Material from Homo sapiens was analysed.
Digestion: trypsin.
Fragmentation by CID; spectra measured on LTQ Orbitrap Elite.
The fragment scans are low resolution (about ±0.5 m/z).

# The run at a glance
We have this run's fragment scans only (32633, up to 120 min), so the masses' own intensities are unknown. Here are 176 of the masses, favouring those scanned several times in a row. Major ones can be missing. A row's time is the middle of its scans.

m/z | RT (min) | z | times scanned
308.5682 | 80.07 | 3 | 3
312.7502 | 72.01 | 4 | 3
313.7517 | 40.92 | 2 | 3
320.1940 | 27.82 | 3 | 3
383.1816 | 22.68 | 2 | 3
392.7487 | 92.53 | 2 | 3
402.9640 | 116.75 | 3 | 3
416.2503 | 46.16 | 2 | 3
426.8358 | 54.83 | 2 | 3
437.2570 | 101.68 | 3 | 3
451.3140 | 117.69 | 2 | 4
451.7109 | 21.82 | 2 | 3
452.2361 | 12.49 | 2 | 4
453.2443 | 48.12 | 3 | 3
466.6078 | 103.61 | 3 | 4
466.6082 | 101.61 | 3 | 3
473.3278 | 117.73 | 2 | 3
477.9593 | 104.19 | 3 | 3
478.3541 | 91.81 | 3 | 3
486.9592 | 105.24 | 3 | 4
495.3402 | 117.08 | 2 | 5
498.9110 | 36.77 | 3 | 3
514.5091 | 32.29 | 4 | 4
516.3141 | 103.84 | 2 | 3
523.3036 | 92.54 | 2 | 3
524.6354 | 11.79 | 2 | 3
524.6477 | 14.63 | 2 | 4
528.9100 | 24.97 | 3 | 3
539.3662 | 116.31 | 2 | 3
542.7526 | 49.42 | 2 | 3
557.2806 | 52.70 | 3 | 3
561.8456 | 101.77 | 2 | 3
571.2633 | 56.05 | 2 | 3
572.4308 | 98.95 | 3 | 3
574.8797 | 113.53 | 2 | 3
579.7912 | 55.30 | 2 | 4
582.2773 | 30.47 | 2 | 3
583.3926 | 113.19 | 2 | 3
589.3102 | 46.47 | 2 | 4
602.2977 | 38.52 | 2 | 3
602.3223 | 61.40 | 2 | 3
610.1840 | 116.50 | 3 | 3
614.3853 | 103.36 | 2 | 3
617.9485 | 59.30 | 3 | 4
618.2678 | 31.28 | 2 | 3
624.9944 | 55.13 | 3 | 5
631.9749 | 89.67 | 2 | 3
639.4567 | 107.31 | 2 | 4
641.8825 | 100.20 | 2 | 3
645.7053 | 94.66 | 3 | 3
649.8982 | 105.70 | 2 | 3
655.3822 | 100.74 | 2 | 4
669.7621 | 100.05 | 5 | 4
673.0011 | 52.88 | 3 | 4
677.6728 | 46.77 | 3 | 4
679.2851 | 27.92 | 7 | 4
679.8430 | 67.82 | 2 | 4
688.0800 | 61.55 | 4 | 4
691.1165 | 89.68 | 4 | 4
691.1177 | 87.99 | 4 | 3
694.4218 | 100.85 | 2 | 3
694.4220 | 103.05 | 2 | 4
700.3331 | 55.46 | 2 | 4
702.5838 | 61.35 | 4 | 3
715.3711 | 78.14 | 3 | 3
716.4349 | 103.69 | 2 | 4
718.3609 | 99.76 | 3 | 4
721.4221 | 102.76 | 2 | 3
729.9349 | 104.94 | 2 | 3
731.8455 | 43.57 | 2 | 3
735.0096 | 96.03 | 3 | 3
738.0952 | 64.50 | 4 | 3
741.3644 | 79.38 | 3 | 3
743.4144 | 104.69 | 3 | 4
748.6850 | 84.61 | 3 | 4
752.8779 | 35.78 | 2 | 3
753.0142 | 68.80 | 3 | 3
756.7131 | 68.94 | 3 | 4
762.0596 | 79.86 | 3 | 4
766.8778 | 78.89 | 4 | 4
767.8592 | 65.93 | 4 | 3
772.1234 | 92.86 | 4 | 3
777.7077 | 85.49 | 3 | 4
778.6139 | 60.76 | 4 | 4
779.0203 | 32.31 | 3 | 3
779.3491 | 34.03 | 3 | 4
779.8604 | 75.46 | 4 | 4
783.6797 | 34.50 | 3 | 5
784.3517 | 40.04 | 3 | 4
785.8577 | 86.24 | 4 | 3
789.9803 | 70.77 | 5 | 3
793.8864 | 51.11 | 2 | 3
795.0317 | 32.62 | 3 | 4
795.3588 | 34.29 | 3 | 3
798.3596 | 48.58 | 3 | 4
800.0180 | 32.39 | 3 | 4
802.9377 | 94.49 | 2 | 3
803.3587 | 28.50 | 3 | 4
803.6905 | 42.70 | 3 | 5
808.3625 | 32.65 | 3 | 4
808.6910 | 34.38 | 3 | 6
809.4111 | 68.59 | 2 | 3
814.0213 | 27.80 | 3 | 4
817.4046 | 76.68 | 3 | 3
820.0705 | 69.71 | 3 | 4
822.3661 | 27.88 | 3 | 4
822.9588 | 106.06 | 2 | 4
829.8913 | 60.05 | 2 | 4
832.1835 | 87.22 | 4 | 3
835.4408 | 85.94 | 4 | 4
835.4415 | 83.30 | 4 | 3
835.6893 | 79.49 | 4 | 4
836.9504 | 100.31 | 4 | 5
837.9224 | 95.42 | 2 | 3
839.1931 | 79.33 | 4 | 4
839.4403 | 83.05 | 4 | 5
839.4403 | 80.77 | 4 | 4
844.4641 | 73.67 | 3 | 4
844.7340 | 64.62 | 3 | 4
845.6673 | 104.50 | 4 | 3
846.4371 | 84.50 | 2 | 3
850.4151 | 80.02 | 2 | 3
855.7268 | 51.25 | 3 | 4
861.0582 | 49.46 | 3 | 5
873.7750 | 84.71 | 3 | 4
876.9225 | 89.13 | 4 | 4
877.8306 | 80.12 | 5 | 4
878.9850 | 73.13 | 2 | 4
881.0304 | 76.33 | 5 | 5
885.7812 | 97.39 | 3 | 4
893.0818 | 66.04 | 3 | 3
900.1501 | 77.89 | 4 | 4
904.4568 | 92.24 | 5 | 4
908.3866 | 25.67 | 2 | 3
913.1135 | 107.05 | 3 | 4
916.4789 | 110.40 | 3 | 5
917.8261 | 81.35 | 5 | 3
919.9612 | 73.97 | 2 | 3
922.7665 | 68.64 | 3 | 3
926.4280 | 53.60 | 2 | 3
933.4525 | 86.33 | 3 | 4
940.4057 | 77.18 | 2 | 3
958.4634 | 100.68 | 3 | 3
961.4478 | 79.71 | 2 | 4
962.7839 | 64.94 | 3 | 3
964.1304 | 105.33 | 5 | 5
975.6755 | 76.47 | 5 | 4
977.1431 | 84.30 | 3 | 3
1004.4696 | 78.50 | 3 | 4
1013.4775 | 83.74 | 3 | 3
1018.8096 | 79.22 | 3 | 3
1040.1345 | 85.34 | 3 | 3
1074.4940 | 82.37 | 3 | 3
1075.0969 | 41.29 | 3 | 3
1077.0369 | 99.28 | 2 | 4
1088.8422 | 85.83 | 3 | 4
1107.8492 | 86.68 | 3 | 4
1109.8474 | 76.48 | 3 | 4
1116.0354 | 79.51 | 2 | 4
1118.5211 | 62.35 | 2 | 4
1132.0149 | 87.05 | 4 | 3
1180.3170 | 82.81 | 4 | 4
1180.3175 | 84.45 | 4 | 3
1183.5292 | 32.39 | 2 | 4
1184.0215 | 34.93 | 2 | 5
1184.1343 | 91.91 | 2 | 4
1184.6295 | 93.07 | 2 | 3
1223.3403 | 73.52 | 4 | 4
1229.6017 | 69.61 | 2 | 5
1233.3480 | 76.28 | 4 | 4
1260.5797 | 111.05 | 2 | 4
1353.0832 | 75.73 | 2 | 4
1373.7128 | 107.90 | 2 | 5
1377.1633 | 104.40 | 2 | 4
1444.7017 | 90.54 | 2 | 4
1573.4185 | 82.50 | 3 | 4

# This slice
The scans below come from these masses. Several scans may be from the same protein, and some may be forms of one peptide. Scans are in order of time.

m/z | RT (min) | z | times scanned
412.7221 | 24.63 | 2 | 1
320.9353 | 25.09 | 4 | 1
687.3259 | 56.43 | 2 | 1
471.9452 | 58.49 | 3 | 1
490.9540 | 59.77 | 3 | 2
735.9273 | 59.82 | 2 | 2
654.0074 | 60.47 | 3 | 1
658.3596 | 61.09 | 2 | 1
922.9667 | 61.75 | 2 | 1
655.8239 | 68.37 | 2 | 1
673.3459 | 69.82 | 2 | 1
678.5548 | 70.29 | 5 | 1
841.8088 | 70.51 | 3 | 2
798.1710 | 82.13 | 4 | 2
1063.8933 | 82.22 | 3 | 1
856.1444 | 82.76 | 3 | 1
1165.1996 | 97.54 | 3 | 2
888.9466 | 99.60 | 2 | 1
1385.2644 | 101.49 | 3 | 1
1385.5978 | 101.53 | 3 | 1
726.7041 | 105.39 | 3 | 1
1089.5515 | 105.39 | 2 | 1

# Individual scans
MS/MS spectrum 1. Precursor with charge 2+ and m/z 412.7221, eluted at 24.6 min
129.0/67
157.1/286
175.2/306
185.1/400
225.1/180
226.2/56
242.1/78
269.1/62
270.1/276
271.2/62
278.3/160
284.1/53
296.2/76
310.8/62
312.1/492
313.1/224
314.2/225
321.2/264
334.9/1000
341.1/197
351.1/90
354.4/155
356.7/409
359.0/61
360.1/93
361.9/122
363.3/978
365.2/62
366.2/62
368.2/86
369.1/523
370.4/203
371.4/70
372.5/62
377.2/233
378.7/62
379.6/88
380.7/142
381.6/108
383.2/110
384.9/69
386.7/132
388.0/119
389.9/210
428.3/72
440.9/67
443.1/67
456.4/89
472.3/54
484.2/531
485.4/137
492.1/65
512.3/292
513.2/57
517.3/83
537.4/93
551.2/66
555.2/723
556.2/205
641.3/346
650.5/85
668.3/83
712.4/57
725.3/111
Likeliest peptide: VGIADGHR
Estimated probability: 99%
Alternative assignments: none
From: ATP-dependent 6-phosphofructokinase, platelet type (PFKP, Q01813)
Assignments:
334.9 → y6++
363.3 → y7++
555.2 → y5+
484.2 → y4+
369.1 → y3+
312.1 → y2+
175.2 → y1+
157.1 → b2+
270.1 → b3+
556.2 → y5+ isotope
341.1 → b4+
278.3 → y5++
485.4 → y4+ isotope
725.3 → y7+
351.1 → y3-H2O+
668.3 → y6+
242.1 → a3+
428.3 → a5+
129.0 → a2+
513.2 → b6+

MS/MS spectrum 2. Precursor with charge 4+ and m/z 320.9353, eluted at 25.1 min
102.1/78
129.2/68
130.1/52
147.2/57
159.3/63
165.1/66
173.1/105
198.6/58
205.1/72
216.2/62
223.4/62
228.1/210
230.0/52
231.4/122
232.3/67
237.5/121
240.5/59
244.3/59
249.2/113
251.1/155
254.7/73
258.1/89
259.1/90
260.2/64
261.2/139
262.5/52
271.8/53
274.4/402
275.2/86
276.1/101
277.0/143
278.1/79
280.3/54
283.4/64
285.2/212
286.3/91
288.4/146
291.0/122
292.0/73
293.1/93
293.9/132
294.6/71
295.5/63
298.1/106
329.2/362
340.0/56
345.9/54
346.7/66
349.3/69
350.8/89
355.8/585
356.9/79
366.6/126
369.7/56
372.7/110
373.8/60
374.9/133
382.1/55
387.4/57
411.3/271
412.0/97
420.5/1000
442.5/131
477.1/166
Likeliest peptide: RATLEEHLRR
Estimated probability: 98%
Alternative assignments: none
From: Centrosomal protein of 170 kDa (CEP170, Q5SW79)
Assignments:
420.5 → y6++
355.8 → y5++
329.2 → b3+
228.1 → b2+
477.1 → y7++
442.5 → b4+
350.8 → b6++
129.2 → a1+

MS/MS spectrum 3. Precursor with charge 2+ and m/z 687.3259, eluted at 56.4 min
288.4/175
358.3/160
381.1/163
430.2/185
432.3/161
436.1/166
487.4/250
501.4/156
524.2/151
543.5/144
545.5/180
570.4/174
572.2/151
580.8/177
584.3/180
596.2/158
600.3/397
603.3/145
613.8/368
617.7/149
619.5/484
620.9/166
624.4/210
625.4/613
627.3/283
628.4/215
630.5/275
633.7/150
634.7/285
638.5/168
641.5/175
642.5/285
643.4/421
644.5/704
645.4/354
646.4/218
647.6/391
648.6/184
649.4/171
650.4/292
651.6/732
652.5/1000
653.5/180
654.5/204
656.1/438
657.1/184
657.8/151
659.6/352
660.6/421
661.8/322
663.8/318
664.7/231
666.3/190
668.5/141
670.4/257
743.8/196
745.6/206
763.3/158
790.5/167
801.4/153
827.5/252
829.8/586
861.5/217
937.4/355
Likeliest peptide: no peptide assigned

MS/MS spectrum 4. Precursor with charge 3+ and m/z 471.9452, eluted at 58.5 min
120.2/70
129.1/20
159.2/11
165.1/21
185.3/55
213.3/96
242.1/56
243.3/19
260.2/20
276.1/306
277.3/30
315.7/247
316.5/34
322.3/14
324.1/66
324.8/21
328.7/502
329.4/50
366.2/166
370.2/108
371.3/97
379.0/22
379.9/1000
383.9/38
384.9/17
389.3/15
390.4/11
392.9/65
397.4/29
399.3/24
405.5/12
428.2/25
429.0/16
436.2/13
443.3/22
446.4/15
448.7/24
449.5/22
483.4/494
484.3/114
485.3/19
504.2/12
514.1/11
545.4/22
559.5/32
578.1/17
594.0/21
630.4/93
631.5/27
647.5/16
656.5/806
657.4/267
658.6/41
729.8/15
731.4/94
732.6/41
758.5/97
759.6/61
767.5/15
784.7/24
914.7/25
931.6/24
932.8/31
Likeliest peptide: RNVIFQPVAELK
Estimated probability: 99%
Alternative assignments: none
From: ATP-dependent 6-phosphofructokinase, platelet type (PFKP, Q01813)
Assignments:
379.9 → b6++
656.5 → y6+
328.7 → y6++
483.4 → b4+
657.4 → y6+ isotope
315.7 → b5++
484.3 → b4+ isotope
370.2 → b3+
758.5 → b6+
630.4 → b5+
120.2 → imm F
392.9 → y7++
759.6 → b6+ isotope
559.5 → y5+
631.5 → b5+ isotope
931.6 → y8+
443.3 → y4-NH3+
260.2 → y2+

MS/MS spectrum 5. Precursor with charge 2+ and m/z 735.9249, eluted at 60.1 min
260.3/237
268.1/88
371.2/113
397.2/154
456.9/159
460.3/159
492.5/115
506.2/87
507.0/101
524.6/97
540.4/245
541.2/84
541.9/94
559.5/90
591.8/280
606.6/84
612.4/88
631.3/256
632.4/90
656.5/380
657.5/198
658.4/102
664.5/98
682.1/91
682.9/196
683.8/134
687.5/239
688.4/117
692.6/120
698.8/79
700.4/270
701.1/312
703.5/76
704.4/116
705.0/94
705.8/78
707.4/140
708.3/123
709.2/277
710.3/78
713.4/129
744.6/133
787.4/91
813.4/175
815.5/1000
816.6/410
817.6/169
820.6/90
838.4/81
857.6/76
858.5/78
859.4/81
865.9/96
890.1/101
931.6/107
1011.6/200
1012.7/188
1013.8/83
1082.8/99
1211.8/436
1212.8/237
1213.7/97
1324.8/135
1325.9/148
Likeliest peptide: (cam)-RNVIFQPVAELK
Estimated probability: 45%
Alternative assignments: none
From: ATP-dependent 6-phosphofructokinase, platelet type (PFKP, Q01813), if the peptide is right
Assignments:
815.5 → b6+
1211.8 → b10+
816.6 → b6+ isotope
656.5 → y6+
540.4 → b4+
687.5 → b5+
1212.8 → b10+ isotope
260.3 → y2+
1011.6 → b8+
657.5 → y6+ isotope
460.3 → y4+
1324.8 → b11+
688.4 → b5+ isotope
931.6 → y8+
1082.8 → b9+
559.5 → y5+
541.2 → b4+ isotope

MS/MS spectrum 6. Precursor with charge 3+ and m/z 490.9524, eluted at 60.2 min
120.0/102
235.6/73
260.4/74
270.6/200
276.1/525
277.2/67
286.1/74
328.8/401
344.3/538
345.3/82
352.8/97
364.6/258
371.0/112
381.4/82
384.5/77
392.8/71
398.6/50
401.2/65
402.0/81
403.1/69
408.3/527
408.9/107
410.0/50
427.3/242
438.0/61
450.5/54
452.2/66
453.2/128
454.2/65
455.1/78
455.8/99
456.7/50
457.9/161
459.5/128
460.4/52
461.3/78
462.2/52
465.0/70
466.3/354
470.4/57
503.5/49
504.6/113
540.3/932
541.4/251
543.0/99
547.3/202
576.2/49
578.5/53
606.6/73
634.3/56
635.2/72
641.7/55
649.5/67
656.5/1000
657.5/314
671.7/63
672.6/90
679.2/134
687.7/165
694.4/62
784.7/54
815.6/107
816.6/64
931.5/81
Relative to scan 4, this peptide measures about 57.02 Da heavier. The peaks in common include that scan's y2+, y6+, y6++, y7++ and y8+. Shifted by that mass, divided by the ion's charge: that scan's b3+ to 427.3, b4+ to 540.3, b5+ to 687.7, b5++ to 344.3, b6+ to 815.6.
Likeliest peptide: (cam)-RNVIFQPVAELK
Estimated probability: 70%
Alternative assignments: none
From: ATP-dependent 6-phosphofructokinase, platelet type (PFKP, Q01813), if the peptide is right
Assignments:
656.5 → y6+
540.3 → b4+
344.3 → b5++
408.3 → b6++
328.8 → y6++
466.3 → y8++
657.5 → y6+ isotope
541.4 → b4+ isotope
427.3 → b3+
270.6 → b4++
687.7 → b5+
815.6 → b6+
120.0 → imm F
931.5 → y8+
260.4 → y2+
606.6 → b10++
392.8 → y7++
816.6 → b6+ isotope
784.7 → y7+

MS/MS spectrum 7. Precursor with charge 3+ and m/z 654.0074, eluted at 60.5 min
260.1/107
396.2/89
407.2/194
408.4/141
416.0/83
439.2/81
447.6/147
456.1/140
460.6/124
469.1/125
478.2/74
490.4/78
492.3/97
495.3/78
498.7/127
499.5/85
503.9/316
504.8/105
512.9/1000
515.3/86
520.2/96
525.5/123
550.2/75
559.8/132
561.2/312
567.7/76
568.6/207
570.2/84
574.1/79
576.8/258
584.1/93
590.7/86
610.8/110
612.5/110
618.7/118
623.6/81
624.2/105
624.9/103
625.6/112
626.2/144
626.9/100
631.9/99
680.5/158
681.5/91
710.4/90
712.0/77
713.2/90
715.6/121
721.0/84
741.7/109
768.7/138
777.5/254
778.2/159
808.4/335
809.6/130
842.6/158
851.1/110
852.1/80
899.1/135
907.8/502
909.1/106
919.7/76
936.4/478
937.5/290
Likeliest peptide: QRGPEAASNIQQC(cam)LFLK
Estimated probability: 99%
Alternative assignments: none
From: E3 ubiquitin-protein ligase TRIM32 (TRIM32, Q13049)
Assignments:
512.9 → b10++
907.8 → b16++
936.4 → y7+
808.4 → y6+
503.9 → b10-H2O++
937.5 → y7+ isotope
576.8 → b11++
777.5 → b14++
407.2 → y3+
680.5 → y5+
456.1 → b9++
525.5 → y8++
851.1 → b15++
260.1 → y2+
520.2 → y4+
681.5 → y5+ isotope
710.4 → b7+
721.0 → b13++
439.2 → b4+
712.0 → b13-H2O++
550.2 → b5-H2O+

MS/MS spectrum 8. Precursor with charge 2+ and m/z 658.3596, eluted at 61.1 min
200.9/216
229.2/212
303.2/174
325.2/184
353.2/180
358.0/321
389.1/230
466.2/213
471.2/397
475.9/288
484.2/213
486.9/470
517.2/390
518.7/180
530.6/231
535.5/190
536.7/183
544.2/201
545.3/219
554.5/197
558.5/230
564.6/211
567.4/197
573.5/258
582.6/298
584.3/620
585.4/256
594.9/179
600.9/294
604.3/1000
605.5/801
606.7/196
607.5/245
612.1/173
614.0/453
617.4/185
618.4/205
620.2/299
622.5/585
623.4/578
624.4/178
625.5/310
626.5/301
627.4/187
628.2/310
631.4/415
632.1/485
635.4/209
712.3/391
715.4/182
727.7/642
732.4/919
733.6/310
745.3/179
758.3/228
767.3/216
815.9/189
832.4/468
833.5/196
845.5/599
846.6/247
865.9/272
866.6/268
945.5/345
Likeliest peptide: LDELLQSQIEK
Estimated probability: 99%
Alternative assignments: none
From: PMS1 protein homolog 1 (PMS1, P54277)
Assignments:
604.3 → y5+
732.4 → y6+
584.3 → b5+
845.5 → y7+
471.2 → b4+
712.3 → b6+
517.2 → y4+
358.0 → b3+
733.6 → y6+ isotope
585.4 → b5+ isotope
846.6 → y7+ isotope
389.1 → y3+
229.2 → b2+
544.2 → y9++

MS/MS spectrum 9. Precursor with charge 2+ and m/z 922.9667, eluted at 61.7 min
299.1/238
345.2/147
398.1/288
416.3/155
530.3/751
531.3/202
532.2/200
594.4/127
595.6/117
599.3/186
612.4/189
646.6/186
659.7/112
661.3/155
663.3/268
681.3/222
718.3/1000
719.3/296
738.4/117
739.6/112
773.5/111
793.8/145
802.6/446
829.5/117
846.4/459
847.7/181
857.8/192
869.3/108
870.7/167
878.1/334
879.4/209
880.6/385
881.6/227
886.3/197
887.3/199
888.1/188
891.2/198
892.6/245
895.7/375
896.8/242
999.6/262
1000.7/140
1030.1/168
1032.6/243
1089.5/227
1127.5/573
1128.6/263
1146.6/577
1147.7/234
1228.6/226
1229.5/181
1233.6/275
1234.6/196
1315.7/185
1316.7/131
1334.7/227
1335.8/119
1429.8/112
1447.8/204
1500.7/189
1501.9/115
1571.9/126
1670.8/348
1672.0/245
Likeliest peptide: (cam)-AIGVLTSGGDAQGMNAAVR
Estimated probability: 70%
Alternative assignments: none
From: ATP-dependent 6-phosphofructokinase, platelet type (PFKP, Q01813) (or a close relative), if the peptide is right
Assignments:
718.3 → y7+
530.3 → y5+
1146.6 → y12+
1127.5 → b12+
846.4 → y8+
802.6 → y17++
1670.8 → b18+
719.3 → y7+ isotope
1233.6 → y13+
1128.6 → b12+ isotope
999.6 → b11+
1672.0 → b18+ isotope
1032.6 → y10+
299.1 → b3+
1147.7 → y12+ isotope
1089.5 → y11+
1334.7 → y14+
681.3 → b7-H2O+
1447.8 → y15+
531.3 → y5+ isotope
1234.6 → y13+ isotope
1500.7 → b16+
612.4 → b6+
1315.7 → b14+
661.3 → y6+
416.3 → y4+
345.2 → y3+
1000.7 → b11+ isotope
1316.7 → b14+ isotope
594.4 → b6-H2O+
1335.8 → y14+ isotope
738.4 → b8-H2O+
1429.8 → b15+

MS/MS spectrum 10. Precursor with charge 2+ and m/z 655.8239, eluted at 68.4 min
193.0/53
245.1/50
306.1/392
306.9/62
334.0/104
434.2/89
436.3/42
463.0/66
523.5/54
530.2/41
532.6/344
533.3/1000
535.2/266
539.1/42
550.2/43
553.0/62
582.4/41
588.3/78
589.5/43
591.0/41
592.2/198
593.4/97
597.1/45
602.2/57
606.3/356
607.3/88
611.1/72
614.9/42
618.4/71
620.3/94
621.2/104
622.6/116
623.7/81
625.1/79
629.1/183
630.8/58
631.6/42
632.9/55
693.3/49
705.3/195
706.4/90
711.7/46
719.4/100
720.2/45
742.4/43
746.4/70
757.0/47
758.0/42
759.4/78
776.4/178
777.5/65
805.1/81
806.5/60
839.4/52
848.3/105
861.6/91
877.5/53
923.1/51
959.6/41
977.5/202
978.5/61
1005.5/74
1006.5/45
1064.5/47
Likeliest peptide: (cam)-YLEEIATQMR
Estimated probability: 75%
Alternative assignments: none
From: ATP-dependent 6-phosphofructokinase, platelet type (PFKP, Q01813), if the peptide is right
Assignments:
306.1 → y2+ or a2+
606.3 → y5+
535.2 → y4+
977.5 → y8+
592.2 → b4+
705.3 → b5+
776.4 → b6+
848.3 → y7+
334.0 → b2+
719.4 → y6+
706.4 → b5+ isotope
434.2 → y3+
607.3 → y5+ isotope
588.3 → y5-H2O+
1005.5 → b8+
463.0 → b3+
777.5 → b6+ isotope
978.5 → y8+ isotope
877.5 → b7+
1006.5 → b8+ isotope
720.2 → y6+ isotope

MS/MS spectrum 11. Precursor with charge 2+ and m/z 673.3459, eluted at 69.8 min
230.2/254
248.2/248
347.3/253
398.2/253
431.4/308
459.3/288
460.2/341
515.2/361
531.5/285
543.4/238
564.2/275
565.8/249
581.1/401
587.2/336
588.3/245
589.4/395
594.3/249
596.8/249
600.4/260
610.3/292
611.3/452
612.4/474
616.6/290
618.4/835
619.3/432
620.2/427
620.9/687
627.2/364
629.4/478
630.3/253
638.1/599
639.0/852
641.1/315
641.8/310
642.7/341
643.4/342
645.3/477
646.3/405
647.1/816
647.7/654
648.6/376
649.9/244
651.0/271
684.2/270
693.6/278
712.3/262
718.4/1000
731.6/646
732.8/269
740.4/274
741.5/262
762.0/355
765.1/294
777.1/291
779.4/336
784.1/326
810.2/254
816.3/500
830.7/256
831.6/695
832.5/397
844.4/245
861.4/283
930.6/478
Likeliest peptide: GDGE(cam)VLEEIVTK
Estimated probability: 20%
Alternative assignments: GD(cam)GEVLEEIVTK (confidence 5%)
The doubt is over which residue is modified.
From: ADP-ribosylation factor-like protein 6-interacting protein 4 (ARL6IP4, Q66PJ3), if the peptide is right
Assignments under the best match:
718.4 → y6+
831.6 → y7+
930.6 → y8+
832.5 → y7+ isotope
589.4 → y5+
515.2 → b5+
460.2 → y4+
610.3 → b6-H2O+
600.4 → a6+
230.2 → b3+ or y2-H2O+
347.3 → y3+
398.2 → b4-H2O+
248.2 → y2+

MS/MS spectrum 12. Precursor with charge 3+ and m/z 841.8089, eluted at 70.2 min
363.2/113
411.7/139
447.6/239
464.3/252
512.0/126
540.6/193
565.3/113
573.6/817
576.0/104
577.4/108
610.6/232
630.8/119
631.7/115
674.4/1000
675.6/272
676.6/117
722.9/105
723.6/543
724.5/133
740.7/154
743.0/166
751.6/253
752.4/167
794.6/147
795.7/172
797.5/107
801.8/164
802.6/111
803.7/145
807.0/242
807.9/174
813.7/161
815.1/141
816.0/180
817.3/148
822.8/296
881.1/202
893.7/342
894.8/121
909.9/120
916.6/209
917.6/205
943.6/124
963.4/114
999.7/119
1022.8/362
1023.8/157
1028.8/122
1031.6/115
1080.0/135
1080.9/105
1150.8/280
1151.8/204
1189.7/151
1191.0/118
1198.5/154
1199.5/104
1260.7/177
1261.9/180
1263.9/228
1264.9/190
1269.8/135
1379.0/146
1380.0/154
Likeliest peptide: RLNIIIVAEGAIDTQNKPITSEK
Estimated probability: 99%
Alternative assignments: none
From: ATP-dependent 6-phosphofructokinase, platelet type (PFKP, Q01813)
Assignments:
674.4 → y6+
573.6 → y10++
723.6 → b6+
1022.8 → b9+
893.7 → b8+
822.8 → b7+
1150.8 → b11+
675.6 → y6+ isotope
751.6 → y14++
464.3 → y4+
447.6 → b8++
610.6 → b5+
1263.9 → b12+
916.6 → y8+
1151.8 → b11+ isotope
540.6 → b10++
1264.9 → b12+ isotope
816.0 → y15++
1260.7 → y11+
1023.8 → b9+ isotope
1380.0 → b13+ isotope
740.7 → b14++
794.6 → a7+
1379.0 → b13+
724.5 → b6+ isotope
512.0 → b9++
894.8 → b8+ isotope
630.8 → y11++
363.2 → y3+
577.4 → y5+
722.9 → y13++
576.0 → b11++

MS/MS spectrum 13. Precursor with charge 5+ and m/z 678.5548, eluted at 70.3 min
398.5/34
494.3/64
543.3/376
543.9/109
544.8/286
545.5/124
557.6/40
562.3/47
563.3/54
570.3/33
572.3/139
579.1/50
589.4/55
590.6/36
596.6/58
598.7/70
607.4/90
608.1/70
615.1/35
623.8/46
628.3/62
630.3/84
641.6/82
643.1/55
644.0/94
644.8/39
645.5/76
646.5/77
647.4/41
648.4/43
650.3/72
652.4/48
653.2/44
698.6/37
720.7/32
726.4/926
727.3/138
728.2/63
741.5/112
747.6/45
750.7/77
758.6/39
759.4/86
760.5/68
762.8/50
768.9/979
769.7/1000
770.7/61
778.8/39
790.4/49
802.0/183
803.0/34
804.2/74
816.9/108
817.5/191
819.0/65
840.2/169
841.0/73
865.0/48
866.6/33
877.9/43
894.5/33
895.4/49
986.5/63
Likeliest peptide: TNC(cam)NVAVINVGAPAAGMNAAVRSAVRVGIADGHR
Estimated probability: 60%
Alternative assignments: none
From: ATP-dependent 6-phosphofructokinase, platelet type (PFKP, Q01813), if the peptide is right
Assignments:
768.9 → y24+++
726.4 → y22+++
543.3 → b10++
802.0 → y25+++
572.3 → b5-NH3+
607.4 → b12++
759.4 → b7+
986.5 → b9+
589.4 → b5+

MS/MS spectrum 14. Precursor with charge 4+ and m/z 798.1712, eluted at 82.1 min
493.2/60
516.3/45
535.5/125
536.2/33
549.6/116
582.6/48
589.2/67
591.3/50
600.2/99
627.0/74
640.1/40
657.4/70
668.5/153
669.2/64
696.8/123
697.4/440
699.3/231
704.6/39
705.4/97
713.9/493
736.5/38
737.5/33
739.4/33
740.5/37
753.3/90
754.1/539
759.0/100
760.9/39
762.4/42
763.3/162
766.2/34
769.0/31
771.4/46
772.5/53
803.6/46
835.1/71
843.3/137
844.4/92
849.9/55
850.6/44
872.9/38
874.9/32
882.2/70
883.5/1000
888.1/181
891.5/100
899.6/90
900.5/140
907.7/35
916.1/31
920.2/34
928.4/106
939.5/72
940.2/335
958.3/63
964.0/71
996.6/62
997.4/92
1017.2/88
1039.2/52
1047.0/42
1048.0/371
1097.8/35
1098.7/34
Likeliest peptide: AAC(cam)NLLQRGITNLC(cam)VIGGDGSLTGANLFRK
Estimated probability: 90%
Alternative assignments: none
From: ATP-dependent 6-phosphofructokinase, platelet type (PFKP, Q01813)
Assignments:
668.5 → y13++
843.3 → b15++
696.8 → y14++
549.6 → b10++
928.4 → b17++
600.2 → b11++
899.6 → b16++
753.3 → b7-H2O+ or y15++
939.5 → y18++
996.6 → y19++
771.4 → b7+
1047.0 → y20++

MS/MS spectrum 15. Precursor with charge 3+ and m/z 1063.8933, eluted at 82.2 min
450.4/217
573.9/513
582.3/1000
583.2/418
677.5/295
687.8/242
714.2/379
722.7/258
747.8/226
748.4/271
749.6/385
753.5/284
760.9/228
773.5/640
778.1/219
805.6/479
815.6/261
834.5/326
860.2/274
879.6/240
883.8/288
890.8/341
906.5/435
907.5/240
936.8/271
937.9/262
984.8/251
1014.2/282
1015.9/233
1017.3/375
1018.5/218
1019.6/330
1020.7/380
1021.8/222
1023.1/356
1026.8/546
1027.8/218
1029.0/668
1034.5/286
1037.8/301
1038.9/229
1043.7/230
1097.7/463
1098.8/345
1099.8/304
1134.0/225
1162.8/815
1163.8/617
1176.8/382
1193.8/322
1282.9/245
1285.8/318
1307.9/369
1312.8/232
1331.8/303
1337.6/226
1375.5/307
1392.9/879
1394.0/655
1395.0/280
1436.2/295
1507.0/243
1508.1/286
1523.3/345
Likeliest peptide: AAC(cam)NLLQRGITNLC(cam)VIGGDGSLTGANLFRK
Estimated probability: 90%
Alternative assignments: none
From: ATP-dependent 6-phosphofructokinase, platelet type (PFKP, Q01813)
Assignments:
1392.9 → y14+
1394.0 → y14+ isotope
805.6 → y7+
1097.7 → b10+
906.5 → y8+
1098.8 → b10+ isotope
1019.6 → y9+
677.5 → y5+
753.5 → y15++ or b7-H2O+
1014.2 → b19++
748.4 → y6+
984.8 → b9+
907.5 → y8+ isotope
1312.8 → b12+
450.4 → y3+

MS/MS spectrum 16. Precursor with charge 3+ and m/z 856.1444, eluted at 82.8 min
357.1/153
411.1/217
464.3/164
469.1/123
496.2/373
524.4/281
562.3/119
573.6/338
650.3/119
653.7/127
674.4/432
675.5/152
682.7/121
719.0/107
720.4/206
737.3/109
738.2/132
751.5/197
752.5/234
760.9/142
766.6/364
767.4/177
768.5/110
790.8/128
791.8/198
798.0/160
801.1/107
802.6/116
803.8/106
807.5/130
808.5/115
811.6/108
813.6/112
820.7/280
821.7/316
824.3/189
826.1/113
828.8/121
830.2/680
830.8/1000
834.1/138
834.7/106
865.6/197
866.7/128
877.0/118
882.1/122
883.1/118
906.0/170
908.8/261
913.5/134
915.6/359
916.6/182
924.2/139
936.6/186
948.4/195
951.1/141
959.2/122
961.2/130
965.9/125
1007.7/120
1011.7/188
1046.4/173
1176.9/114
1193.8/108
Relative to scan 12, this peptide measures about 43.01 Da heavier. Recurring here: scan 12's y4+, y6+, y10++ and y14++. Moved by the same mass, divided by the ion's charge: that scan's b6+ to 766.6, b7+ to 865.6, b8+ to 936.6, b8++ to 469.1, b11+ to 1193.8.
Likeliest peptide: (carb)-RLNIIIVAEGAIDTQNKPITSEK
Estimated probability: 65%
Alternative assignments: none
From: ATP-dependent 6-phosphofructokinase, platelet type (PFKP, Q01813), if the peptide is right
Assignments:
674.4 → y6+
766.6 → b6+
573.6 → y10++
865.6 → b7+
751.5 → y14++
936.6 → b8+
767.4 → b6+ isotope
464.3 → y4+
675.5 → y6+ isotope
866.7 → b7+ isotope
469.1 → b8++
802.6 → y7+
826.1 → b15++
1193.8 → b11+

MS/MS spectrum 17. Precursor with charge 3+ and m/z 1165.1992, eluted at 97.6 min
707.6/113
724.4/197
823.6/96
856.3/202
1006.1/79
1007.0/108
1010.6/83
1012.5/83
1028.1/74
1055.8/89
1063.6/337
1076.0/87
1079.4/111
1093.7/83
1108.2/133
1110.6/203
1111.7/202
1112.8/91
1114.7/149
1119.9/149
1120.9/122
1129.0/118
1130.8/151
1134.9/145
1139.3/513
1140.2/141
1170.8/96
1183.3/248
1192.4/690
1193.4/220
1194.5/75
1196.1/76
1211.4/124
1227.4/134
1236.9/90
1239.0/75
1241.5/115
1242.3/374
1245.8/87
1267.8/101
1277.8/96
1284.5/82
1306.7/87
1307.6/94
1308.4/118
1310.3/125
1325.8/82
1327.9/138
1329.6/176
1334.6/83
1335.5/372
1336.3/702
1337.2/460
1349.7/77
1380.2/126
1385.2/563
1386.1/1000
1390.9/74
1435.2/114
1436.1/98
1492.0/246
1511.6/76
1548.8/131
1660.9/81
Likeliest peptide: YAYLNVVGMVGSIDNDFC(cam)GTDMTIGTDSALHR isolated at M+1
Estimated probability: 45%
Alternative assignments: YAYLNVVGMVGSIDN(deam)DFC(cam)GTDMTIGTDSALHR (confidence 30%)
From: ATP-dependent 6-phosphofructokinase, platelet type (PFKP, Q01813), if the peptide is right
Assignments under the best match:
1192.4 → y22++
1385.2 → y26++
1335.5 → y25++
1063.6 → y19++
1492.0 → y28++
1110.6 → b10+
856.3 → y8+ or b16++
724.4 → b6+
1119.9 → y20++
1310.3 → b24-H2O++
1241.5 → y23++
823.6 → b7+
1006.1 → y18++
1349.7 → b13-H2O+

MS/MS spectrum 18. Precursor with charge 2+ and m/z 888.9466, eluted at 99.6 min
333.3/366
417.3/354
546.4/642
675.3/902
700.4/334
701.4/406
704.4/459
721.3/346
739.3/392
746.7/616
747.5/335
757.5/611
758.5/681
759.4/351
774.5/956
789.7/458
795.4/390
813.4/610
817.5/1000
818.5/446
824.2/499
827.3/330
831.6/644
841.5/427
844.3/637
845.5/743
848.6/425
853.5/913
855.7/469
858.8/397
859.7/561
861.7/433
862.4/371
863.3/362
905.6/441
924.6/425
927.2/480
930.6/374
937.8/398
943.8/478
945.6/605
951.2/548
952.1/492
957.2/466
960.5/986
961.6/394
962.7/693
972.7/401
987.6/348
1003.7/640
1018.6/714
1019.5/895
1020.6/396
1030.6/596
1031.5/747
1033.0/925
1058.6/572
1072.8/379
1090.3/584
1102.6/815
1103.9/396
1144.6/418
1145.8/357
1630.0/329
Likeliest peptide: TSLEDATLQIEELWK isolated at M+1
Estimated probability: 30%
Alternative assignments: none
From: PMS1 protein homolog 1 (PMS1, P54277), if the peptide is right
Assignments:
817.5 → y6+
831.6 → b8+
546.4 → b5+
945.6 → y7+
1058.6 → y8+
704.4 → y5+
818.5 → y6+ isotope
1072.8 → b10+
333.3 → y2+
1630.0 → b14+

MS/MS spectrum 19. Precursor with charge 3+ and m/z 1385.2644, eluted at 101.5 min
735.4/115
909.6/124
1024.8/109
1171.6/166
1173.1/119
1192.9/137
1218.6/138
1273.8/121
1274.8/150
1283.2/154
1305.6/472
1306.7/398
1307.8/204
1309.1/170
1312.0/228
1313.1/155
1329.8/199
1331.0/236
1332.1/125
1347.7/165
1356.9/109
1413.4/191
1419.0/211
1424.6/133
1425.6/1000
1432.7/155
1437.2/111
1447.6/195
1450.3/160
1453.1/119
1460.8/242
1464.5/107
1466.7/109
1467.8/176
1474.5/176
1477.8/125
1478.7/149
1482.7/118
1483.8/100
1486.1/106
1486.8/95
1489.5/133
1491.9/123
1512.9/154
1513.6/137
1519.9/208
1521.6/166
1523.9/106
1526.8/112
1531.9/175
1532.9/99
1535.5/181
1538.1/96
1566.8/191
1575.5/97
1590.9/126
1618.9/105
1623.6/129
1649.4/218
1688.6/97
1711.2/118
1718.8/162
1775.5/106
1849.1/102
Likeliest peptide: SGSGSIDDDRDSLPEWC(cam)LEDAEEEMGTFDSSGAFLSLK isolated at M+1
Estimated probability: 40%
Alternative assignments: none
From: GRB10-interacting GYF protein 2 (GIGYF2, Q6Y7W6), if the peptide is right
Assignments:
1305.6 → b13+
1306.7 → b13+ isotope
1460.8 → y14+
1312.0 → y23++
1329.8 → y13+
1531.9 → b15+
1171.6 → y11+
1718.8 → y16+
1424.6 → y25++
909.6 → y9+
1491.9 → b27++
1273.8 → b23-H2O++
735.4 → y7+
1024.8 → y10+
1775.5 → y31++
1532.9 → b15+ isotope

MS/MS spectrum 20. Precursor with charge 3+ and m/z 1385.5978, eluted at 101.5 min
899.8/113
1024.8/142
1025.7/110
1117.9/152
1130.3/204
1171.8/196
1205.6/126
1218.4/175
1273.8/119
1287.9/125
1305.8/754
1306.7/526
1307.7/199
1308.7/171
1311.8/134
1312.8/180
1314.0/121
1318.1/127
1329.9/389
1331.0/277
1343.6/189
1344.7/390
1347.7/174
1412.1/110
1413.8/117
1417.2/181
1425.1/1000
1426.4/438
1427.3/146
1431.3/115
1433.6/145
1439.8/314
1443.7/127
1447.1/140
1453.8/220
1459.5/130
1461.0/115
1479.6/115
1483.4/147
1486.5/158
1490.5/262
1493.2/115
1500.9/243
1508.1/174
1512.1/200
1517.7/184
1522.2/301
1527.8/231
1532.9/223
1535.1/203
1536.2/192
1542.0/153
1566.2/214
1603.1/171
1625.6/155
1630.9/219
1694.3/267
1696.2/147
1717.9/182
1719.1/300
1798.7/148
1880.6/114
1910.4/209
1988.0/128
Likeliest peptide: SGSGSIDDDRDSLPEWC(cam)LEDAEEEMGTFDSSGAFLSLK isolated at M+2
Estimated probability: 60%
Alternative assignments: none
From: GRB10-interacting GYF protein 2 (GIGYF2, Q6Y7W6), if the peptide is right
Assignments:
1425.1 → y25++
1305.8 → b13+
1306.7 → b13+ isotope
1329.9 → y13+
1719.1 → y16+
1331.0 → y13+ isotope
1171.8 → y11+
1717.9 → b16+ or y30++
1312.8 → y13-NH3+
1218.4 → b22++
1024.8 → y10+
1311.8 → y23++ or y13-H2O+
1273.8 → b23-H2O++
1461.0 → y14+
1025.7 → y10+ isotope

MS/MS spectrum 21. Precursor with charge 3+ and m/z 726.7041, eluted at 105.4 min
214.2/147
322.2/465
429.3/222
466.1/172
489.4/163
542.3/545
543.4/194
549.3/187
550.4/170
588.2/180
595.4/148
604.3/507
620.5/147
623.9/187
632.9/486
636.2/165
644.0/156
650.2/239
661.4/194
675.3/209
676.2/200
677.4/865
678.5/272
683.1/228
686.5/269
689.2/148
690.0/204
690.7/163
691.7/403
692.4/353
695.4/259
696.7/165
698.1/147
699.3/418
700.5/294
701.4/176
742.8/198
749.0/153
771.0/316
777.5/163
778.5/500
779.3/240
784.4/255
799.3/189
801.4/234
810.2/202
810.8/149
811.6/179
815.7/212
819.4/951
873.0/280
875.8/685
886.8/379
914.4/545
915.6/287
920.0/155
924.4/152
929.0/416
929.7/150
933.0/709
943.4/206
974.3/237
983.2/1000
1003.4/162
Likeliest peptide: (carb)-GITNLC(cam)VIGGDGSLTGANLFR
Estimated probability: 75%
Alternative assignments: (carb)-GITNLC(cam)VIGGDGSLTGANIFR (confidence 10%)
The I/L forms fit the peaks equally well.
From: ATP-dependent 6-phosphofructokinase, platelet type (PFKP, Q01813) (or a close relative)
Assignments under the best match:
983.2 → y19++
819.4 → y16++
677.4 → y6+
933.0 → y18++
875.8 → y17++
542.3 → b5+
914.4 → b8+
604.3 → y12++
778.5 → y7+
632.9 → y13++
322.2 → y2+
929.0 → b19++
771.0 → b16-H2O++
915.6 → b8+ isotope
678.5 → y6+ isotope
801.4 → b7+
429.3 → b4+
815.7 → b17++
543.4 → b5+ isotope
549.3 → y4+
920.0 → b19-H2O++
620.5 → y5+
214.2 → b2+

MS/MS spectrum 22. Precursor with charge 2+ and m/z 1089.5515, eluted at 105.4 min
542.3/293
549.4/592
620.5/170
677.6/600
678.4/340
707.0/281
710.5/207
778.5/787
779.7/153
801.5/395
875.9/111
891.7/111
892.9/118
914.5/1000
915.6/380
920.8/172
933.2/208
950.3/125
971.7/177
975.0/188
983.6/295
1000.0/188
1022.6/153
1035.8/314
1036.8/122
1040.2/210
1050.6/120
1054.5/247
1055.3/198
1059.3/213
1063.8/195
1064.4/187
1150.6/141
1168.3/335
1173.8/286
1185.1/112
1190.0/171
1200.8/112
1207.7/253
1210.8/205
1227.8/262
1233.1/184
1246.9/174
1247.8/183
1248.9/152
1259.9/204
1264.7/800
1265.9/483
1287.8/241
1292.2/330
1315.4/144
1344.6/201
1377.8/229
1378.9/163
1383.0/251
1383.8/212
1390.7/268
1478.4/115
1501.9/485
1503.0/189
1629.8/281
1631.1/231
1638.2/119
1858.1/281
Likeliest peptide: (carb)-GITNLC(cam)VIGGDGSLTGANLFR
Estimated probability: 80%
Alternative assignments: (carb)-GITNLC(cam)VIGGDGSLTGANIFR (confidence 10%)
The I/L forms fit the peaks equally well.
From: ATP-dependent 6-phosphofructokinase, platelet type (PFKP, Q01813) (or a close relative)
Assignments under the best match:
914.5 → b8+
1264.7 → y13+
778.5 → y7+
677.6 → y6+
549.4 → y4+
1501.9 → b15+
1265.9 → y13+ isotope
801.5 → b7+
915.6 → b8+ isotope
678.4 → y6+ isotope
1035.8 → y10+
542.3 → b5+
1629.8 → b17+
1207.7 → y12+
1287.8 → b13+
1377.8 → y14+
1503.0 → b15+ isotope
1247.8 → y13-NH3+
971.7 → b9+
620.5 → y5+
1378.9 → y14+ isotope
1248.9 → y13-NH3+ isotope
1150.6 → y11+
1036.8 → y10+ isotope
1200.8 → b12+
891.7 → y8+

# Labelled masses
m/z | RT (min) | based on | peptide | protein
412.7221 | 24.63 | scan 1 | VGIADGHR | PFKP
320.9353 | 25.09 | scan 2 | RATLEEHLRR | CEP170
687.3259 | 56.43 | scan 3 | not assigned | -
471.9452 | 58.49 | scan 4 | RNVIFQPVAELK | PFKP
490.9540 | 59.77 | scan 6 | (cam)-RNVIFQPVAELK (uncertain) | PFKP, if the peptide is right
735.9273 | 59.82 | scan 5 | (cam)-RNVIFQPVAELK (only a guess) | PFKP, if the peptide is right
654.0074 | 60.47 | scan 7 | QRGPEAASNIQQC(cam)LFLK | TRIM32
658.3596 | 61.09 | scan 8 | LDELLQSQIEK | PMS1
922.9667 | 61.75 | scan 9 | (cam)-AIGVLTSGGDAQGMNAAVR (uncertain) | PFKP (or a close relative), if the peptide is right
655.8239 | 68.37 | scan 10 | (cam)-YLEEIATQMR (uncertain) | PFKP, if the peptide is right
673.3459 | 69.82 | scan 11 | GDGE(cam)VLEEIVTK (only a guess) | ARL6IP4, if the peptide is right
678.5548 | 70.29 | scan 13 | TNC(cam)NVAVINVGAPAAGMNAAVRSAVRVGIADGHR (uncertain) | PFKP, if the peptide is right
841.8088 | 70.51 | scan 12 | RLNIIIVAEGAIDTQNKPITSEK | PFKP
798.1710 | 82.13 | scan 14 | AAC(cam)NLLQRGITNLC(cam)VIGGDGSLTGANLFRK | PFKP
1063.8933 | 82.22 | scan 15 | AAC(cam)NLLQRGITNLC(cam)VIGGDGSLTGANLFRK | PFKP
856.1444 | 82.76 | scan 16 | (carb)-RLNIIIVAEGAIDTQNKPITSEK (uncertain) | PFKP, if the peptide is right
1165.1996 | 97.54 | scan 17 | YAYLNVVGMVGSIDNDFC(cam)GTDMTIGTDSALHR isolated at M+1 (only a guess) | PFKP, if the peptide is right
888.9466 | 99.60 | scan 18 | TSLEDATLQIEELWK isolated at M+1 (only a guess) | PMS1, if the peptide is right
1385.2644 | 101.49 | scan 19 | SGSGSIDDDRDSLPEWC(cam)LEDAEEEMGTFDSSGAFLSLK isolated at M+1 (only a guess) | GIGYF2, if the peptide is right
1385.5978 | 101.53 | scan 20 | SGSGSIDDDRDSLPEWC(cam)LEDAEEEMGTFDSSGAFLSLK isolated at M+2 (uncertain) | GIGYF2, if the peptide is right
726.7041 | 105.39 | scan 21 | (carb)-GITNLC(cam)VIGGDGSLTGANLFR (I or L uncertain) | PFKP (or a close relative)
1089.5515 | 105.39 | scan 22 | (carb)-GITNLC(cam)VIGGDGSLTGANLFR (I or L uncertain) | PFKP (or a close relative)

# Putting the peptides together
- Scans 1, 4, 12, 14, 15, 21 and 22: 5 peptides of ATP-dependent 6-phosphofructokinase, platelet type (PFKP, Q01813). These scans cover residues 110-139, 265-287, 435-442 and 725-736 of its 784 residues. 1 of the peptides could also come from a close relative. Scans 5, 6, 9, 10, 13, 16 and 17 may belong here too.